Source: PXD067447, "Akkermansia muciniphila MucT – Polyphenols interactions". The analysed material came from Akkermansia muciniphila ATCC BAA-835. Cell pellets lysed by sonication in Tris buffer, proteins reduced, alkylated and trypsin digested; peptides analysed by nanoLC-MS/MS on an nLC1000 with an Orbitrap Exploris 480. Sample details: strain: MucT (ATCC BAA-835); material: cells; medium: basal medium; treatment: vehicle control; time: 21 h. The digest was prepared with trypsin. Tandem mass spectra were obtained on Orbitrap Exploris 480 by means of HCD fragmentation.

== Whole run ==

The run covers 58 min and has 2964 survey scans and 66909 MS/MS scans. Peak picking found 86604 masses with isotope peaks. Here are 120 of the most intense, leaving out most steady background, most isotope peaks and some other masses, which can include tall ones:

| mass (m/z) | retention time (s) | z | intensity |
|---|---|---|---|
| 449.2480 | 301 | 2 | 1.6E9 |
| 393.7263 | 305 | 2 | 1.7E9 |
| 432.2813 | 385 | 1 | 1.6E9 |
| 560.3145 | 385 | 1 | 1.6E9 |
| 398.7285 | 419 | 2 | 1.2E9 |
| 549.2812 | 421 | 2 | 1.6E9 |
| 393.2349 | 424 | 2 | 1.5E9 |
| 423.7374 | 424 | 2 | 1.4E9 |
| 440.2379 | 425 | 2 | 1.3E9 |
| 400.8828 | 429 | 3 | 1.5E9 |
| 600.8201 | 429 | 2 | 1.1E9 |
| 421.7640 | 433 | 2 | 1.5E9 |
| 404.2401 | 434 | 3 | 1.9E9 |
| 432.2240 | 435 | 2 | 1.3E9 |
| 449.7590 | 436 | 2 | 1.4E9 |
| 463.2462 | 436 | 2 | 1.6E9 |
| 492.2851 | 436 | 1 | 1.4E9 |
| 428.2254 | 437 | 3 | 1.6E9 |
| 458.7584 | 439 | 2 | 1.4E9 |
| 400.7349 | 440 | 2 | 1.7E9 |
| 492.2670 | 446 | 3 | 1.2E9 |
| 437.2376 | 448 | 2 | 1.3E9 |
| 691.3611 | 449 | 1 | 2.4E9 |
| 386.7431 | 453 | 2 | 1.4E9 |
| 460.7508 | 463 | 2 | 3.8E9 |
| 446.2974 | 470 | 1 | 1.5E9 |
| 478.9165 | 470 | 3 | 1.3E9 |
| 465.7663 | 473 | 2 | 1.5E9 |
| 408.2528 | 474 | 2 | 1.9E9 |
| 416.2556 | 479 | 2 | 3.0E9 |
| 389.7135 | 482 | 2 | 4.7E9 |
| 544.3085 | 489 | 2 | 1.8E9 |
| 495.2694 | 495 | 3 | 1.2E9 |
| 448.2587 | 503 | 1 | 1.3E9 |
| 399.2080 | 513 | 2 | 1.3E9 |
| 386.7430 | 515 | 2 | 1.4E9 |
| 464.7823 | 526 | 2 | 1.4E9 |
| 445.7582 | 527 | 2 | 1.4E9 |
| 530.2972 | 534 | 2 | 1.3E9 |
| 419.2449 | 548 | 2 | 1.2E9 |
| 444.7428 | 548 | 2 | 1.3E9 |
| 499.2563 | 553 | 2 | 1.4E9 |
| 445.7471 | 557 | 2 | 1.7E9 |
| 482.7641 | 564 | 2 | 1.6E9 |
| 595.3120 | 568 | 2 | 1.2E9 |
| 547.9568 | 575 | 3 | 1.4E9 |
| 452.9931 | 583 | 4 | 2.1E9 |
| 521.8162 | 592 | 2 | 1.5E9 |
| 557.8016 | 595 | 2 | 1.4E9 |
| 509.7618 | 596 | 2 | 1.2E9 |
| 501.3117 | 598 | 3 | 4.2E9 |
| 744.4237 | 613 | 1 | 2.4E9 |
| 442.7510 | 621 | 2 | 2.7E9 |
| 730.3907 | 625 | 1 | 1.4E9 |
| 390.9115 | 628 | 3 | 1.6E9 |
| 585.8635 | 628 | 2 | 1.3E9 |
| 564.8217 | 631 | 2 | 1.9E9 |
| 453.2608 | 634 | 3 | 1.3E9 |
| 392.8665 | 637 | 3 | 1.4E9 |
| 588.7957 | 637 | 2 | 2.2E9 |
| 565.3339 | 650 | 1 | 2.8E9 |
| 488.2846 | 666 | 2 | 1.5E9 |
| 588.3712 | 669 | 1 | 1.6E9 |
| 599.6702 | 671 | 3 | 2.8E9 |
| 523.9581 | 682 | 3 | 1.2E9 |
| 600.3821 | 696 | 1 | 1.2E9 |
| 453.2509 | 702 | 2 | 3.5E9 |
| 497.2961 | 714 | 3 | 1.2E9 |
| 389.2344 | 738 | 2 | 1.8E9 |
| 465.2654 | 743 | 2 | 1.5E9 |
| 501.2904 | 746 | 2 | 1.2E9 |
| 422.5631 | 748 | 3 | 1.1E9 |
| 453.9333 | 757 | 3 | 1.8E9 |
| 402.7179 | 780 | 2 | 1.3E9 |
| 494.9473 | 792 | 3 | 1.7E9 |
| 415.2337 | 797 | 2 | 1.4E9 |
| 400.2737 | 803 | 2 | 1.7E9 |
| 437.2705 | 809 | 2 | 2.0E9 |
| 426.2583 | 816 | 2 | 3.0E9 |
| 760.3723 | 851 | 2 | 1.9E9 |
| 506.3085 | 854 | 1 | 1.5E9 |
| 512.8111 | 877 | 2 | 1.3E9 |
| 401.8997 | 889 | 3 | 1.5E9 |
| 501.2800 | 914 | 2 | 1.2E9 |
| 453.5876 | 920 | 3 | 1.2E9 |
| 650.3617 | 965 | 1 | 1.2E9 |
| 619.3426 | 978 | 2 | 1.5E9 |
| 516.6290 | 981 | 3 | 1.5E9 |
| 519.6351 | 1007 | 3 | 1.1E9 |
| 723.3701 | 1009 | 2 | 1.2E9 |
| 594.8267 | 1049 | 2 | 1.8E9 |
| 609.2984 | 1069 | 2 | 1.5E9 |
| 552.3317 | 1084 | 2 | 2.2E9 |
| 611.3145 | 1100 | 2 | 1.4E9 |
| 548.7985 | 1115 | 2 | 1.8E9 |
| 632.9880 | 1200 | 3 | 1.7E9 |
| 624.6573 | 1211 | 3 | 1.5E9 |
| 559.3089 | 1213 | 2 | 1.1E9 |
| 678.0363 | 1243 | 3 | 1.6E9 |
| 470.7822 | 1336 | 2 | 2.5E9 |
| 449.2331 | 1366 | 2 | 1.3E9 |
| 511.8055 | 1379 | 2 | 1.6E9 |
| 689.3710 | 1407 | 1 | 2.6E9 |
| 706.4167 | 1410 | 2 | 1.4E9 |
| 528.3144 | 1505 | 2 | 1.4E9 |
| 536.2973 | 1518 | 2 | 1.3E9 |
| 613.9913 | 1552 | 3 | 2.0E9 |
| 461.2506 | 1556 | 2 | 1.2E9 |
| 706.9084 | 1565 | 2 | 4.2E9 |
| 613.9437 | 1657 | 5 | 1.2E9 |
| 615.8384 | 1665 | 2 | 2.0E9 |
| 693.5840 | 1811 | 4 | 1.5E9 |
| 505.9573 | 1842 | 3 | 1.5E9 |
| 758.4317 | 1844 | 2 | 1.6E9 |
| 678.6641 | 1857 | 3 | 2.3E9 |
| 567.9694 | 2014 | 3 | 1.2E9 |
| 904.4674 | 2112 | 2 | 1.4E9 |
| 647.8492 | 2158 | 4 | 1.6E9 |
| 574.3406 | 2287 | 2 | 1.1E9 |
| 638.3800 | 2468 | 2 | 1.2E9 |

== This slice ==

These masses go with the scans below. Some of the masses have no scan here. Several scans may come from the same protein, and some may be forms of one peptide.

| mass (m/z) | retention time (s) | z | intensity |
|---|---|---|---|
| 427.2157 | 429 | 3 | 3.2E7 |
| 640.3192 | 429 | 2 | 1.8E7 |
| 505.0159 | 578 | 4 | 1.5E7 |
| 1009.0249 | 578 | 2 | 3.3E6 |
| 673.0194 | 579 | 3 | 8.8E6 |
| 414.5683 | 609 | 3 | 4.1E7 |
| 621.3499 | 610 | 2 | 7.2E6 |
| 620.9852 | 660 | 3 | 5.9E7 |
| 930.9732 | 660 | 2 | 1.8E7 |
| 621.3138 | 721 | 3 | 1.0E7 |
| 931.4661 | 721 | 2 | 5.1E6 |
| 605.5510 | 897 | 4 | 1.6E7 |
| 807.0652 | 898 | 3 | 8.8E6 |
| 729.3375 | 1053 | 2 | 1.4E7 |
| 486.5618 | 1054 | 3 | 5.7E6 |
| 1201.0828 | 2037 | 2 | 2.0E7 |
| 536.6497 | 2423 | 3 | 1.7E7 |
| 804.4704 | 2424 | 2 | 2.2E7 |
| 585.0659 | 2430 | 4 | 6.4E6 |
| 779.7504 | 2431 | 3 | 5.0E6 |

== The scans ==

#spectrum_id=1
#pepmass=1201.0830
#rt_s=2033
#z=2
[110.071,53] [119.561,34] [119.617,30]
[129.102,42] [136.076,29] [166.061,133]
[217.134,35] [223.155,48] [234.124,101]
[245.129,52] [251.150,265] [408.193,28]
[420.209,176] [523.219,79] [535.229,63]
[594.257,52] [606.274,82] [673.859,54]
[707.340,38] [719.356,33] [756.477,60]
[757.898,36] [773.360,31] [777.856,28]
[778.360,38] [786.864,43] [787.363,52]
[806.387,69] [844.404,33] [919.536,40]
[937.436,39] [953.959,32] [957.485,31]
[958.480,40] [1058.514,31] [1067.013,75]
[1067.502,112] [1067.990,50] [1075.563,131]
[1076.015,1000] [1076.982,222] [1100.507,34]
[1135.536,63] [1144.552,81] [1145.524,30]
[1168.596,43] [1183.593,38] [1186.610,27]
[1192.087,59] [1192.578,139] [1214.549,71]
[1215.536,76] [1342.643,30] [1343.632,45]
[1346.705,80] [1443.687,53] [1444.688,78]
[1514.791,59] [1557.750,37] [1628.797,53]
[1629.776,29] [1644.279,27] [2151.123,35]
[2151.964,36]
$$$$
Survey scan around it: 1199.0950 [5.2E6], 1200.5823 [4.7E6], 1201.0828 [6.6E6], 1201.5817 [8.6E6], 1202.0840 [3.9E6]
Ions assigned:
| m/z | ion |
|---|---|
| 110.071 | immonium H |
| 129.102 | y1-H2O |
| 136.076 | immonium Y |
| 217.134 | PF-CO internal |
| 223.155 | a2 |
| 245.129 | PF internal |
| 251.150 | b2 |
| 408.193 | PFY internal |
| 420.209 | y4 |
| 523.219 | PFYD internal |
| 535.229 | y5 |
| 594.257 | PFYDA internal |
| 606.274 | y6 |
| 707.340 | PFYDAL internal |
| 719.356 | y7 |
| 773.360 | b6 |
| 806.387 | y8 |
| 844.404 | b7 |
| 937.436 | y9 |
| 953.959 | y17²⁺ |
| 957.485 | b8 |
| 1058.514 | b9 |
| 1067.013 | y19-H2O²⁺ |
| 1067.502 | y19-NH3²⁺ |
| 1076.015 | y19²⁺ |
| 1100.507 | y10 |
| 1135.536 | y20-H2O²⁺ |
| 1144.552 | y20²⁺ |
| 1168.596 | b10-H2O |
| 1186.610 | b10 |
| 1192.087 | parent-H2O²⁺ |
| 1192.578 | parent-NH3²⁺ |
| 1215.536 | y11 |
| 1343.632 | y12 |
| 1444.688 | y13 |
| 1557.750 | y14 |
| 1628.797 | y15 |
Shortlist:
1. IHPFYDALTKN[Deamidated]YMSLADGSEK (confidence 85%)
From: Uncharacterized protein (Amuc_2112, B2UPP3)

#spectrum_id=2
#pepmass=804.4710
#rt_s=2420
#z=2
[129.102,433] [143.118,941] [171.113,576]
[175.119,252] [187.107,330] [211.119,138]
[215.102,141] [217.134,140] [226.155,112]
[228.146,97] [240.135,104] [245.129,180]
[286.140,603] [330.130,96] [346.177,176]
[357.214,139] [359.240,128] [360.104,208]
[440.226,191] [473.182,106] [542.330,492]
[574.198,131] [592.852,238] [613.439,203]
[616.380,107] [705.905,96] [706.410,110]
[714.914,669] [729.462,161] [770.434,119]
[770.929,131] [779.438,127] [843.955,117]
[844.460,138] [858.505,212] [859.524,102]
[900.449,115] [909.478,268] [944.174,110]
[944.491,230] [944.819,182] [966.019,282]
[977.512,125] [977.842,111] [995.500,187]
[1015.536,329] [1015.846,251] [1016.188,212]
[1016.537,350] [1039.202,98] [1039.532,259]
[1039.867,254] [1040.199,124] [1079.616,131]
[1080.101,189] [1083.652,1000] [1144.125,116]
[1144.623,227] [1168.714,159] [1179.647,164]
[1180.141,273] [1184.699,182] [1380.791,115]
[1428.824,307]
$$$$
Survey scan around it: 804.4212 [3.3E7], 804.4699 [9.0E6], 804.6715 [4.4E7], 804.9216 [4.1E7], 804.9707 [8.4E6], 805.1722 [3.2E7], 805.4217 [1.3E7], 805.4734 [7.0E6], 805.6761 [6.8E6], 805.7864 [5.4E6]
Ions assigned:
| m/z | ion |
|---|---|
| 175.119 | y1 |
| 211.119 | b2-NH3 |
| 228.146 | b2 |
| 440.226 | b4 |
| 613.439 | y5 |
| 995.500 | b9 |
| 1168.714 | y10 |
| 1380.791 | y12 |
Shortlist:
1. ARPDMIVPDLLVLR (confidence 90%)
From: phosphoglycolate phosphatase (Amuc_1462, B2UL11)
Probably co-isolated: VADVDDELAEKVLMEEPFTPKELKEAIR [z=4] - b2 171.113, b3 286.140, y3 359.240, y5 616.380, y6 729.462, y7 858.505, y9 1083.652, y10 1184.699, y12 1428.824

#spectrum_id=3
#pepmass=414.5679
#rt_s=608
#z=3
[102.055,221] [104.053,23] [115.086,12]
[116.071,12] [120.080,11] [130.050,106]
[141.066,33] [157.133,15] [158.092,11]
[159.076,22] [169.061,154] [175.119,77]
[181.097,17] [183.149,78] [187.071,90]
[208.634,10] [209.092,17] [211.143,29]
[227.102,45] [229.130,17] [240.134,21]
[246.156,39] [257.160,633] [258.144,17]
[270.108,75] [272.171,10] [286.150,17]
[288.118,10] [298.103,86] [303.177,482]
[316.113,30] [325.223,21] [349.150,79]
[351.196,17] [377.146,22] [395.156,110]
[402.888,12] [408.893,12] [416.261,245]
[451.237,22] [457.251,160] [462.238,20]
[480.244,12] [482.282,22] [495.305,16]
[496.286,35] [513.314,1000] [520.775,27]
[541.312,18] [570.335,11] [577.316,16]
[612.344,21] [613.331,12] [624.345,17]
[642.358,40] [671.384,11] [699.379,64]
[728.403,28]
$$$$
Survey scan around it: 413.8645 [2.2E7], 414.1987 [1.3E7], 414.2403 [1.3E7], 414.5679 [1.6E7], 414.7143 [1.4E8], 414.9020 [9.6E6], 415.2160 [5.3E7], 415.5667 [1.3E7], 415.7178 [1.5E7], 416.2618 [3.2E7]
Ions assigned:
| m/z | ion |
|---|---|
| 102.055 | immonium E |
| 104.053 | immonium M |
| 157.133 | a2 |
| 158.092 | y1-NH3 |
| 175.119 | y1 |
| 272.171 | y2 |
| 351.196 | y6²⁺ |
| 408.893 | parent-NH3³⁺ |
| 451.237 | y8²⁺ |
| 482.282 | y4-NH3 |
| 520.775 | y9-NH3²⁺ |
| 541.312 | b5 |
| 577.316 | y10-NH3²⁺ |
| 612.344 | b6 |
Shortlist:
1. ALRAEAMARPR (confidence 90%)
From: phosphoglycolate phosphatase (Amuc_1462, B2UL11)
Probably co-isolated: EGEPLGAR [z=2] - b2 187.071, y2 246.156, y3 303.177, b3 316.113, y4 416.261, y5 513.314, y6 642.358, y7 699.379

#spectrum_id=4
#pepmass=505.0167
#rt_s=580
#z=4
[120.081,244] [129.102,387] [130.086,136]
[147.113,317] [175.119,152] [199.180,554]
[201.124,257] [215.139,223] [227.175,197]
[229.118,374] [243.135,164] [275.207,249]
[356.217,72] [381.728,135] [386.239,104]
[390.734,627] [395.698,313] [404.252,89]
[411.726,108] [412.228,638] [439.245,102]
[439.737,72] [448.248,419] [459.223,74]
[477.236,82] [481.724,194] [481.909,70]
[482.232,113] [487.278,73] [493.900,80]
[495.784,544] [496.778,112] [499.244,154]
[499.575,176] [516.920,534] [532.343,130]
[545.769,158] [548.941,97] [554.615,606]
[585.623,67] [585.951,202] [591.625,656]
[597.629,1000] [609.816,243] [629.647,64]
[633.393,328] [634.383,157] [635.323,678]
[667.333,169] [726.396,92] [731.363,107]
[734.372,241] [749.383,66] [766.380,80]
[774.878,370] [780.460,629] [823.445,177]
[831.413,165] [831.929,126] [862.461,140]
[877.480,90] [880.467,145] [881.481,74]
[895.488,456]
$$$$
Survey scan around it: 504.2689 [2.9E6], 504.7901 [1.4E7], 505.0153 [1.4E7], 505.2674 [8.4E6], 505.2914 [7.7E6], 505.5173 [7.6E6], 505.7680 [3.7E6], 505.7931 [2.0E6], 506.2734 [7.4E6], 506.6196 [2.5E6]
Ions assigned:
| m/z | ion |
|---|---|
| 130.086 | y3³⁺ |
| 175.119 | y1 |
| 199.180 | a2 |
| 227.175 | b2 |
| 356.217 | b3 |
| 395.698 | y8²⁺ |
| 481.724 | y10²⁺ |
| 516.920 | y15³⁺ |
| 545.769 | y11²⁺ |
| 554.615 | y16³⁺ |
| 597.629 | y17³⁺ |
| 609.816 | y12²⁺ |
| 635.323 | y18³⁺ |
| 667.333 | y13²⁺ |
| 731.363 | y14²⁺ |
| 774.878 | y15²⁺ |
| 831.413 | y16²⁺ |
Shortlist:
1. ILELSQDKKGDGNGSSGRR (confidence 99%)
From: Uncharacterized protein (Amuc_2112, B2UPP3)
Probably co-isolated: LDFTKEKK [z=2] - y1 147.113, b2 229.118, y2 275.207, y3 404.252, b4 477.236, y4 532.343, y5 633.393, b6 734.372, y6 780.460, b7 862.461, y7 895.488

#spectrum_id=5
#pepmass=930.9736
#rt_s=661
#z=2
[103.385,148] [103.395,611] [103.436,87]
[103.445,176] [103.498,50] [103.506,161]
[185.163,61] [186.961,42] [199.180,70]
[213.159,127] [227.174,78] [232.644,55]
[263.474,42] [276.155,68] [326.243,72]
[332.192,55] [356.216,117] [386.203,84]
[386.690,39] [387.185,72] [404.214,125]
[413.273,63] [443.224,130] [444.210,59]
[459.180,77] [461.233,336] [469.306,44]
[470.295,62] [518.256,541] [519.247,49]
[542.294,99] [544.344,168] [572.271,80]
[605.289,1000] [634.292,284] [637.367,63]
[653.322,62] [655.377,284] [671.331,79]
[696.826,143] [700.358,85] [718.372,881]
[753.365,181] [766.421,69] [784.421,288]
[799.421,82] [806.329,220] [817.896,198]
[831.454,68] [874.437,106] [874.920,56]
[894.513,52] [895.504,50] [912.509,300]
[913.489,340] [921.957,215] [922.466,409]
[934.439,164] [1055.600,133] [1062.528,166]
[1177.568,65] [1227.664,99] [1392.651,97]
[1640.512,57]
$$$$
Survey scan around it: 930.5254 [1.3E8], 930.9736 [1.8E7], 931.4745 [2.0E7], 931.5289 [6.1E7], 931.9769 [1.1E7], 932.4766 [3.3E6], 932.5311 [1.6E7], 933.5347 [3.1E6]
Against scan 4, this peptide measures about 156.11 Da lighter. Recurring here: scan 4's b2 and b3. Moved by the same mass, divided by the ion's charge: that scan's y14²⁺ to 653.322 (y13²⁺ here), y15²⁺ to 696.826 (y14²⁺ here), y16²⁺ to 753.365 (y15²⁺ here).
Ions assigned:
| m/z | ion |
|---|---|
| 199.180 | a2 |
| 227.174 | b2 |
| 356.216 | b3 |
| 444.210 | LSQD internal |
| 469.306 | b4 |
| 634.292 | y7 |
| 653.322 | y13²⁺ |
| 696.826 | y14²⁺ |
| 753.365 | y15²⁺ |
| 799.421 | b7 |
| 806.329 | y9 |
| 817.896 | y16²⁺ |
| 874.437 | y17²⁺ |
| 921.957 | parent-H2O²⁺ |
| 922.466 | parent-NH3²⁺ |
| 934.439 | y10 |
| 1055.600 | b9 |
| 1062.528 | y11 |
| 1177.568 | y12 |
| 1227.664 | b11 |
| 1392.651 | y14 |
Shortlist:
1. ILELSQDKKGDGNGSSGR (confidence 99%)
From: Uncharacterized protein (Amuc_2112, B2UPP3)

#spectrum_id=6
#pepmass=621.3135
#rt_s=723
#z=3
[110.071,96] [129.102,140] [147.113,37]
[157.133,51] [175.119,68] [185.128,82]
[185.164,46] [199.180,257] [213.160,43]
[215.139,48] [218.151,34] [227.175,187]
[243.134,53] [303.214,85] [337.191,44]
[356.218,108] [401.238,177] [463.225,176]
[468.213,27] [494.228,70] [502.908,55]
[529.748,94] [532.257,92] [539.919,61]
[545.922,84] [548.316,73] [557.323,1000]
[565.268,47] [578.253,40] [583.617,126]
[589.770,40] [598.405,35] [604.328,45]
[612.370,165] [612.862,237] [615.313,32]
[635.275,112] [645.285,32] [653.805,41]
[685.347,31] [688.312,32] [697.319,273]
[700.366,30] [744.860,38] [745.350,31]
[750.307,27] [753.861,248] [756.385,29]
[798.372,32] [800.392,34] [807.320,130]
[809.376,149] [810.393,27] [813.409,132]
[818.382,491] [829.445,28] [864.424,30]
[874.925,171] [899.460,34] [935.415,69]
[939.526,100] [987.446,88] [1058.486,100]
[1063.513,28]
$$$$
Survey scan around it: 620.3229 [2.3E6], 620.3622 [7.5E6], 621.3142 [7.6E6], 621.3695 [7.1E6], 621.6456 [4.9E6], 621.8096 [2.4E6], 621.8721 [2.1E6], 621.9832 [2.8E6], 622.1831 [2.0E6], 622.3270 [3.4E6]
Relative to scan 5, this peptide measures about 0.99 Da heavier. The peaks in common include scan 5's b2 and b3. Moved by the same mass, divided by the ion's charge: that scan's y7 to 635.275, y9 to 807.320, y10 to 935.415, y11 to 1063.513, y13²⁺ to 653.805.
Ions assigned:
| m/z | ion |
|---|---|
| 175.119 | y1 |
| 199.180 | a2 |
| 215.139 | LE-CO internal |
| 227.175 | b2 |
| 243.134 | LE internal |
| 356.218 | b3 |
| 463.225 | y5 |
| 468.213 | y10²⁺ |
| 502.908 | y15³⁺ |
| 532.257 | y11²⁺ |
| 545.922 | y16³⁺ |
| 578.253 | y6 |
| 583.617 | y17³⁺ |
| 589.770 | y12²⁺ |
| 615.313 | parent-H2O³⁺ |
| 635.275 | y7 |
| 645.285 | y13-NH3²⁺ |
| 653.805 | y13²⁺ |
| 688.312 | y14-H2O²⁺ |
| 697.319 | y14²⁺ |
| 744.860 | y15-H2O²⁺ |
| 745.350 | y15-NH3²⁺ |
| 750.307 | y8 |
| 753.861 | y15²⁺ |
| 807.320 | y9 |
| 809.376 | y16-H2O²⁺ |
| 818.382 | y16²⁺ |
| 874.925 | y17²⁺ |
| 935.415 | y10 |
| 1063.513 | y11 |
Shortlist:
1. ILELSQDKKGDGN[Deamidated]GSSGR (confidence 99%)
From: Uncharacterized protein (Amuc_2112, B2UPP3)

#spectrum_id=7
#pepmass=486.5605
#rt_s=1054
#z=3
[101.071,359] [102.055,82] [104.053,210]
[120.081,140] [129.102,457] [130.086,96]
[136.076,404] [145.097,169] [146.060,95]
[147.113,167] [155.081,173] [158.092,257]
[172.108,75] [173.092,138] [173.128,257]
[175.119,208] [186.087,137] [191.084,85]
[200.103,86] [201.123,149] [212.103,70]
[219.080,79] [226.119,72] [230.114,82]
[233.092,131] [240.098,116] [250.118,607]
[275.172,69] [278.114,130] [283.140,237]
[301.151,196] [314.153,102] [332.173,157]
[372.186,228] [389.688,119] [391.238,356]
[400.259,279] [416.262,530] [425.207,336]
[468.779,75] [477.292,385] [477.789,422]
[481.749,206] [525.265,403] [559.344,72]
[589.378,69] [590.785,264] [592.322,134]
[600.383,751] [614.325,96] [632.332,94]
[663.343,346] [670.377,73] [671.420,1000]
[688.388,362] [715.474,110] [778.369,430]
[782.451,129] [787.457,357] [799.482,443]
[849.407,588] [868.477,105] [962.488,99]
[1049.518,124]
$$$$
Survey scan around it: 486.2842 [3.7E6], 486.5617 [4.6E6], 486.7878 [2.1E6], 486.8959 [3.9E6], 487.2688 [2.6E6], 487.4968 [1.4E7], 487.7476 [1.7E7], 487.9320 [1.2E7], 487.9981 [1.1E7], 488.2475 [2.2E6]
Ions assigned:
| m/z | ion |
|---|---|
| 102.055 | immonium E |
| 104.053 | immonium M |
| 136.076 | immonium Y |
| 158.092 | y1-NH3 |
| 175.119 | y1 |
| 250.118 | a2 |
| 278.114 | b2 |
| 332.173 | y6²⁺ |
| 389.688 | y7²⁺ |
| 425.207 | y8²⁺ |
| 481.749 | y9²⁺ |
| 525.265 | y10²⁺ |
| 590.785 | y11²⁺ |
| 663.343 | y6 |
| 778.369 | y7 |
| 849.407 | y8 |
| 962.488 | y9 |
| 1049.518 | y10 |
Shortlist:
1. NYMSLADGSEKSR (confidence 99%)
From: Uncharacterized protein (Amuc_2112, B2UPP3)

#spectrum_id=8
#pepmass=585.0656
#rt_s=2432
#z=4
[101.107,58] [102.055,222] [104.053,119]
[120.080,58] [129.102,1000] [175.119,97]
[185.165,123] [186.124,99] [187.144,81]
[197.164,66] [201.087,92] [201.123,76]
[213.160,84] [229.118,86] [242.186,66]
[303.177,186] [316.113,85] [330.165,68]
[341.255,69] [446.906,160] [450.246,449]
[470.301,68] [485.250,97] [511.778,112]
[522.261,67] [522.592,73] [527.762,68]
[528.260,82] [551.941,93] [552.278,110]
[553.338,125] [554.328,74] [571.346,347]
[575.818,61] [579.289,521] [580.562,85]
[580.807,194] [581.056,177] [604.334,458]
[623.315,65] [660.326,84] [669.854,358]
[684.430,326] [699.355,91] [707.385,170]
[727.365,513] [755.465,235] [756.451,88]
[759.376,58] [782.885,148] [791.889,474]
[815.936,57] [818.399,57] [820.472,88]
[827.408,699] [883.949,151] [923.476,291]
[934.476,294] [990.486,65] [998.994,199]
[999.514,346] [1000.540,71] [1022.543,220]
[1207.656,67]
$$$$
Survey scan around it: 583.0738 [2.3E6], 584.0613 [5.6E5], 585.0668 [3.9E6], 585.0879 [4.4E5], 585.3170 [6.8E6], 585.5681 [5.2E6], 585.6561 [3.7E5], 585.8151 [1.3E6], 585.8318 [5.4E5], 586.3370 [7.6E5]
Ions assigned:
| m/z | ion |
|---|---|
| 101.107 | a1 |
| 102.055 | immonium E |
| 104.053 | immonium M |
| 120.080 | immonium F |
| 175.119 | y1 |
| 185.165 | LV-CO internal |
| 186.124 | GK internal |
| 201.087 | AE internal |
| 201.123 | VE-CO internal |
| 213.160 | LV internal |
| 229.118 | VE internal |
| 242.186 | b2 |
| 303.177 | y3 |
| 316.113 | AED internal |
| 330.165 | VET internal |
| 341.255 | b3 |
| 446.906 | y12³⁺ |
| 450.246 | y4 |
| 470.301 | b4 |
| 485.250 | y13³⁺ |
| 511.778 | y9²⁺ |
| 528.260 | y14³⁺ |
| 551.941 | y15³⁺ |
| 552.278 | y15³⁺ iso1 |
| 553.338 | b5-H2O |
| 571.346 | b5 |
| 575.818 | y10²⁺ |
| 579.289 | y5 |
| 580.562 | parent-H2O⁴⁺ |
| 580.807 | parent-NH3⁴⁺ |
| 581.056 | parent-NH3⁴⁺ iso1 |
| 604.334 | y11²⁺ |
| 623.315 | y17³⁺ |
| 669.854 | y12²⁺ |
| 684.430 | b6 |
| 699.355 | y19³⁺ |
| 707.385 | y6 |
| 727.365 | y13²⁺ |
| 755.465 | b7 |
| 782.885 | y14-H2O²⁺ |
| 791.889 | y14²⁺ |
| 815.936 | b15²⁺ |
| 818.399 | y15-H2O²⁺ |
| 820.472 | y7 |
| 827.408 | y15²⁺ |
| 883.949 | y16²⁺ |
| 923.476 | y8 |
| 934.476 | y17²⁺ |
| 990.486 | y18-NH3²⁺ |
| 998.994 | y18²⁺ |
| 1022.543 | y9 |
| 1207.656 | y11 |
Shortlist:
1. KLVETLAEDMGKVCLKEFGAR (confidence 99%)
From: phosphoglycolate phosphatase (Amuc_1462, B2UL11)

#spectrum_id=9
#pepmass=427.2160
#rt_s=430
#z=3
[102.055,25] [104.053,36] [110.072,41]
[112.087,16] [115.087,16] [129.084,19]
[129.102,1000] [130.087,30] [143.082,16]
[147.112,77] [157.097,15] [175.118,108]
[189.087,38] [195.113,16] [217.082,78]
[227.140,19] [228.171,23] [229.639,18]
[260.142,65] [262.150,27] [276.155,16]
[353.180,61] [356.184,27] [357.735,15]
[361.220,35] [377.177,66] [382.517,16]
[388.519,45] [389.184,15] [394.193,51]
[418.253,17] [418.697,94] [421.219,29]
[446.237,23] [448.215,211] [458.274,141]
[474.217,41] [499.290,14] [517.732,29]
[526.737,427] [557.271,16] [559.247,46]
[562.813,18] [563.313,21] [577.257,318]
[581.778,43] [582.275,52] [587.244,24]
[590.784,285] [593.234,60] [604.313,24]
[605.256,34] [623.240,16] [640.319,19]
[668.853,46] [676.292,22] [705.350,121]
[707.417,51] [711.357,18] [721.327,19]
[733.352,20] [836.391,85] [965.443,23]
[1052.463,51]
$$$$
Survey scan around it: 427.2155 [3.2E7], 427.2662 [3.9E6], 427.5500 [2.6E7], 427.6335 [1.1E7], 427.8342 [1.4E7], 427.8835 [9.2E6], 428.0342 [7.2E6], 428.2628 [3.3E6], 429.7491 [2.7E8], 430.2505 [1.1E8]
Ions assigned:
| m/z | ion |
|---|---|
| 102.055 | immonium E |
| 104.053 | immonium M |
| 112.087 | immonium R-NH3 |
| 175.118 | y1 |
| 189.087 | SE-CO internal |
| 217.082 | SE internal |
| 228.171 | b2 |
| 260.142 | MK internal |
| 353.180 | y6²⁺ |
| 377.177 | y3 |
| 389.184 | EMK internal |
| 394.193 | y10³⁺ |
| 418.697 | y7²⁺ |
| 448.215 | y4 |
| 474.217 | y8-H2O²⁺ |
| 517.732 | y9-H2O²⁺ |
| 526.737 | y9²⁺ |
| 557.271 | b5-H2O |
| 559.247 | y5-H2O |
| 577.257 | y5 |
| 581.778 | y10-H2O²⁺ |
| 582.275 | y10-NH3²⁺ |
| 590.784 | y10²⁺ |
| 640.319 | parent²⁺ |
| 705.350 | y6 |
| 836.391 | y7 |
| 965.443 | y8 |
| 1052.463 | y9 |
Shortlist:
1. VKSEMKEASDR (confidence 99%)
From: Uncharacterized protein (Amuc_2112, B2UPP3)

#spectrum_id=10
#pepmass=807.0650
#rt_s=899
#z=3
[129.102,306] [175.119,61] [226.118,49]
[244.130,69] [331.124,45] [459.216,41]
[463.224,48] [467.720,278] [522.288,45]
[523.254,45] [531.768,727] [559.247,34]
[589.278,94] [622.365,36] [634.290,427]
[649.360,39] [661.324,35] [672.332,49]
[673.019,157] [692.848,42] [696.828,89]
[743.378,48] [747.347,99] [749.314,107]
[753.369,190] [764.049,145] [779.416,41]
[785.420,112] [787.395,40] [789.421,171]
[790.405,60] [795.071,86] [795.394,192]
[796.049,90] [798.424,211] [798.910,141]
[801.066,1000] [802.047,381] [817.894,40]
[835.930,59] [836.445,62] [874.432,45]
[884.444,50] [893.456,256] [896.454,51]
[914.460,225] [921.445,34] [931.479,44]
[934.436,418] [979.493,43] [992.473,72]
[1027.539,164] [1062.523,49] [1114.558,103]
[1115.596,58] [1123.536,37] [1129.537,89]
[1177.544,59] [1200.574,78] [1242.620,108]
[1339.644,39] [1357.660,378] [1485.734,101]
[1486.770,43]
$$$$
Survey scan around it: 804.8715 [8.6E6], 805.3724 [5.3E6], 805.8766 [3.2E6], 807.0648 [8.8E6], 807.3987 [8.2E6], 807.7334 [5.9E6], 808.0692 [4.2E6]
Relative to scan 5, the neutral mass is about 558.24 Da heavier. The peaks in common include that scan's y7, y10, y11, y12, y14²⁺, y15²⁺, y16²⁺ and y17²⁺. Shifted by that mass: scan 5's b2 to 785.420 (b7 here), b3 to 914.460 (b8 here), b4 to 1027.539 (b9 here), b7 to 1357.660 (b12 here).
Ions assigned:
| m/z | ion |
|---|---|
| 175.119 | y1 |
| 244.130 | DK internal |
| 331.124 | SQD internal |
| 459.216 | y10-NH3²⁺ |
| 463.224 | y5 |
| 467.720 | y10²⁺ |
| 523.254 | y11-NH3²⁺ |
| 531.768 | y11²⁺ |
| 559.247 | b5 |
| 589.278 | y12²⁺ |
| 634.290 | y7 |
| 672.332 | b6 |
| 696.828 | y14²⁺ |
| 743.378 | b13²⁺ |
| 749.314 | y8 |
| 753.369 | y15²⁺ |
| 764.049 | y22³⁺ |
| 785.420 | b7 |
| 798.424 | b14-H2O²⁺ |
| 798.910 | b14-NH3²⁺ |
| 801.066 | parent-H2O³⁺ |
| 817.894 | y16²⁺ |
| 835.930 | b15²⁺ |
| 874.432 | y17²⁺ |
| 884.444 | b16-H2O²⁺ |
| 893.456 | b16²⁺ |
| 896.454 | b8-H2O |
| 914.460 | b8 |
| 934.436 | y10 |
| 1027.539 | b9 |
| 1062.523 | y11 |
| 1114.558 | b10 |
| 1177.544 | y12 |
| 1242.620 | b11 |
| 1339.644 | b12-H2O |
| 1357.660 | b12 |
| 1485.734 | b13 |
Shortlist:
1. EASDRILELSQDKKGDGNGSSGR (confidence 99%)
From: Uncharacterized protein (Amuc_2112, B2UPP3)

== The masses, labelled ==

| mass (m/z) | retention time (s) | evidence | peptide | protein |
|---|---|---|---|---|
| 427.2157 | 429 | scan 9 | VKSEMKEASDR | Uncharacterized protein (B2UPP3) |
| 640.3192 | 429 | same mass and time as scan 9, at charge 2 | VKSEMKEASDR | Uncharacterized protein (B2UPP3) |
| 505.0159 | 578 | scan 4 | ILELSQDKKGDGNGSSGRR | Uncharacterized protein (B2UPP3) |
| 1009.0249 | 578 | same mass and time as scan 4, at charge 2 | ILELSQDKKGDGNGSSGRR | Uncharacterized protein (B2UPP3) |
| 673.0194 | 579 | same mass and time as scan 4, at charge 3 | ILELSQDKKGDGNGSSGRR | Uncharacterized protein (B2UPP3) |
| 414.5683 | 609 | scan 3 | ALRAEAMARPR | phosphoglycolate phosphatase (B2UL11) |
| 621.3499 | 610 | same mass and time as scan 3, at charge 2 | ALRAEAMARPR | phosphoglycolate phosphatase (B2UL11) |
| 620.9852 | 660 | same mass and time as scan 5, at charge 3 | ILELSQDKKGDGNGSSGR | Uncharacterized protein (B2UPP3) |
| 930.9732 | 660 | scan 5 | ILELSQDKKGDGNGSSGR | Uncharacterized protein (B2UPP3) |
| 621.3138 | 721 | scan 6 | ILELSQDKKGDGN[Deamidated]GSSGR | Uncharacterized protein (B2UPP3) |
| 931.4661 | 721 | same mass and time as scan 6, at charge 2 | ILELSQDKKGDGN[Deamidated]GSSGR | Uncharacterized protein (B2UPP3) |
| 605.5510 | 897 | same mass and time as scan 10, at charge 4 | EASDRILELSQDKKGDGNGSSGR | Uncharacterized protein (B2UPP3) |
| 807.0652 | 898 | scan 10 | EASDRILELSQDKKGDGNGSSGR | Uncharacterized protein (B2UPP3) |
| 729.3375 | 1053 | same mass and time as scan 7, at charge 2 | NYMSLADGSEKSR | Uncharacterized protein (B2UPP3) |
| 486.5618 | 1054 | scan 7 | NYMSLADGSEKSR | Uncharacterized protein (B2UPP3) |
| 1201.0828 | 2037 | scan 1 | IHPFYDALTKN[Deamidated]YMSLADGSEK | Uncharacterized protein (B2UPP3) |
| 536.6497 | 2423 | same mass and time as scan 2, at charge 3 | ARPDMIVPDLLVLR | phosphoglycolate phosphatase (B2UL11) |
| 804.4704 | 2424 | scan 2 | ARPDMIVPDLLVLR | phosphoglycolate phosphatase (B2UL11) |
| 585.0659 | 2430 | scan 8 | KLVETLAEDMGKVCLKEFGAR | phosphoglycolate phosphatase (B2UL11) |
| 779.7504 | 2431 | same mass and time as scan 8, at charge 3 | KLVETLAEDMGKVCLKEFGAR | phosphoglycolate phosphatase (B2UL11) |

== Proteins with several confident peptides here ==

- Scans 1, 4, 5, 6, 7, 9 and 10: 6 peptides of Uncharacterized protein (Amuc_2112, B2UPP3). These scans cover residues 914-966 of its 969 residues.
- Scans 2, 3 and 8: 3 peptides of phosphoglycolate phosphatase (Amuc_1462, B2UL11). These scans cover residues 188-201 and 272-303 of its 330 residues.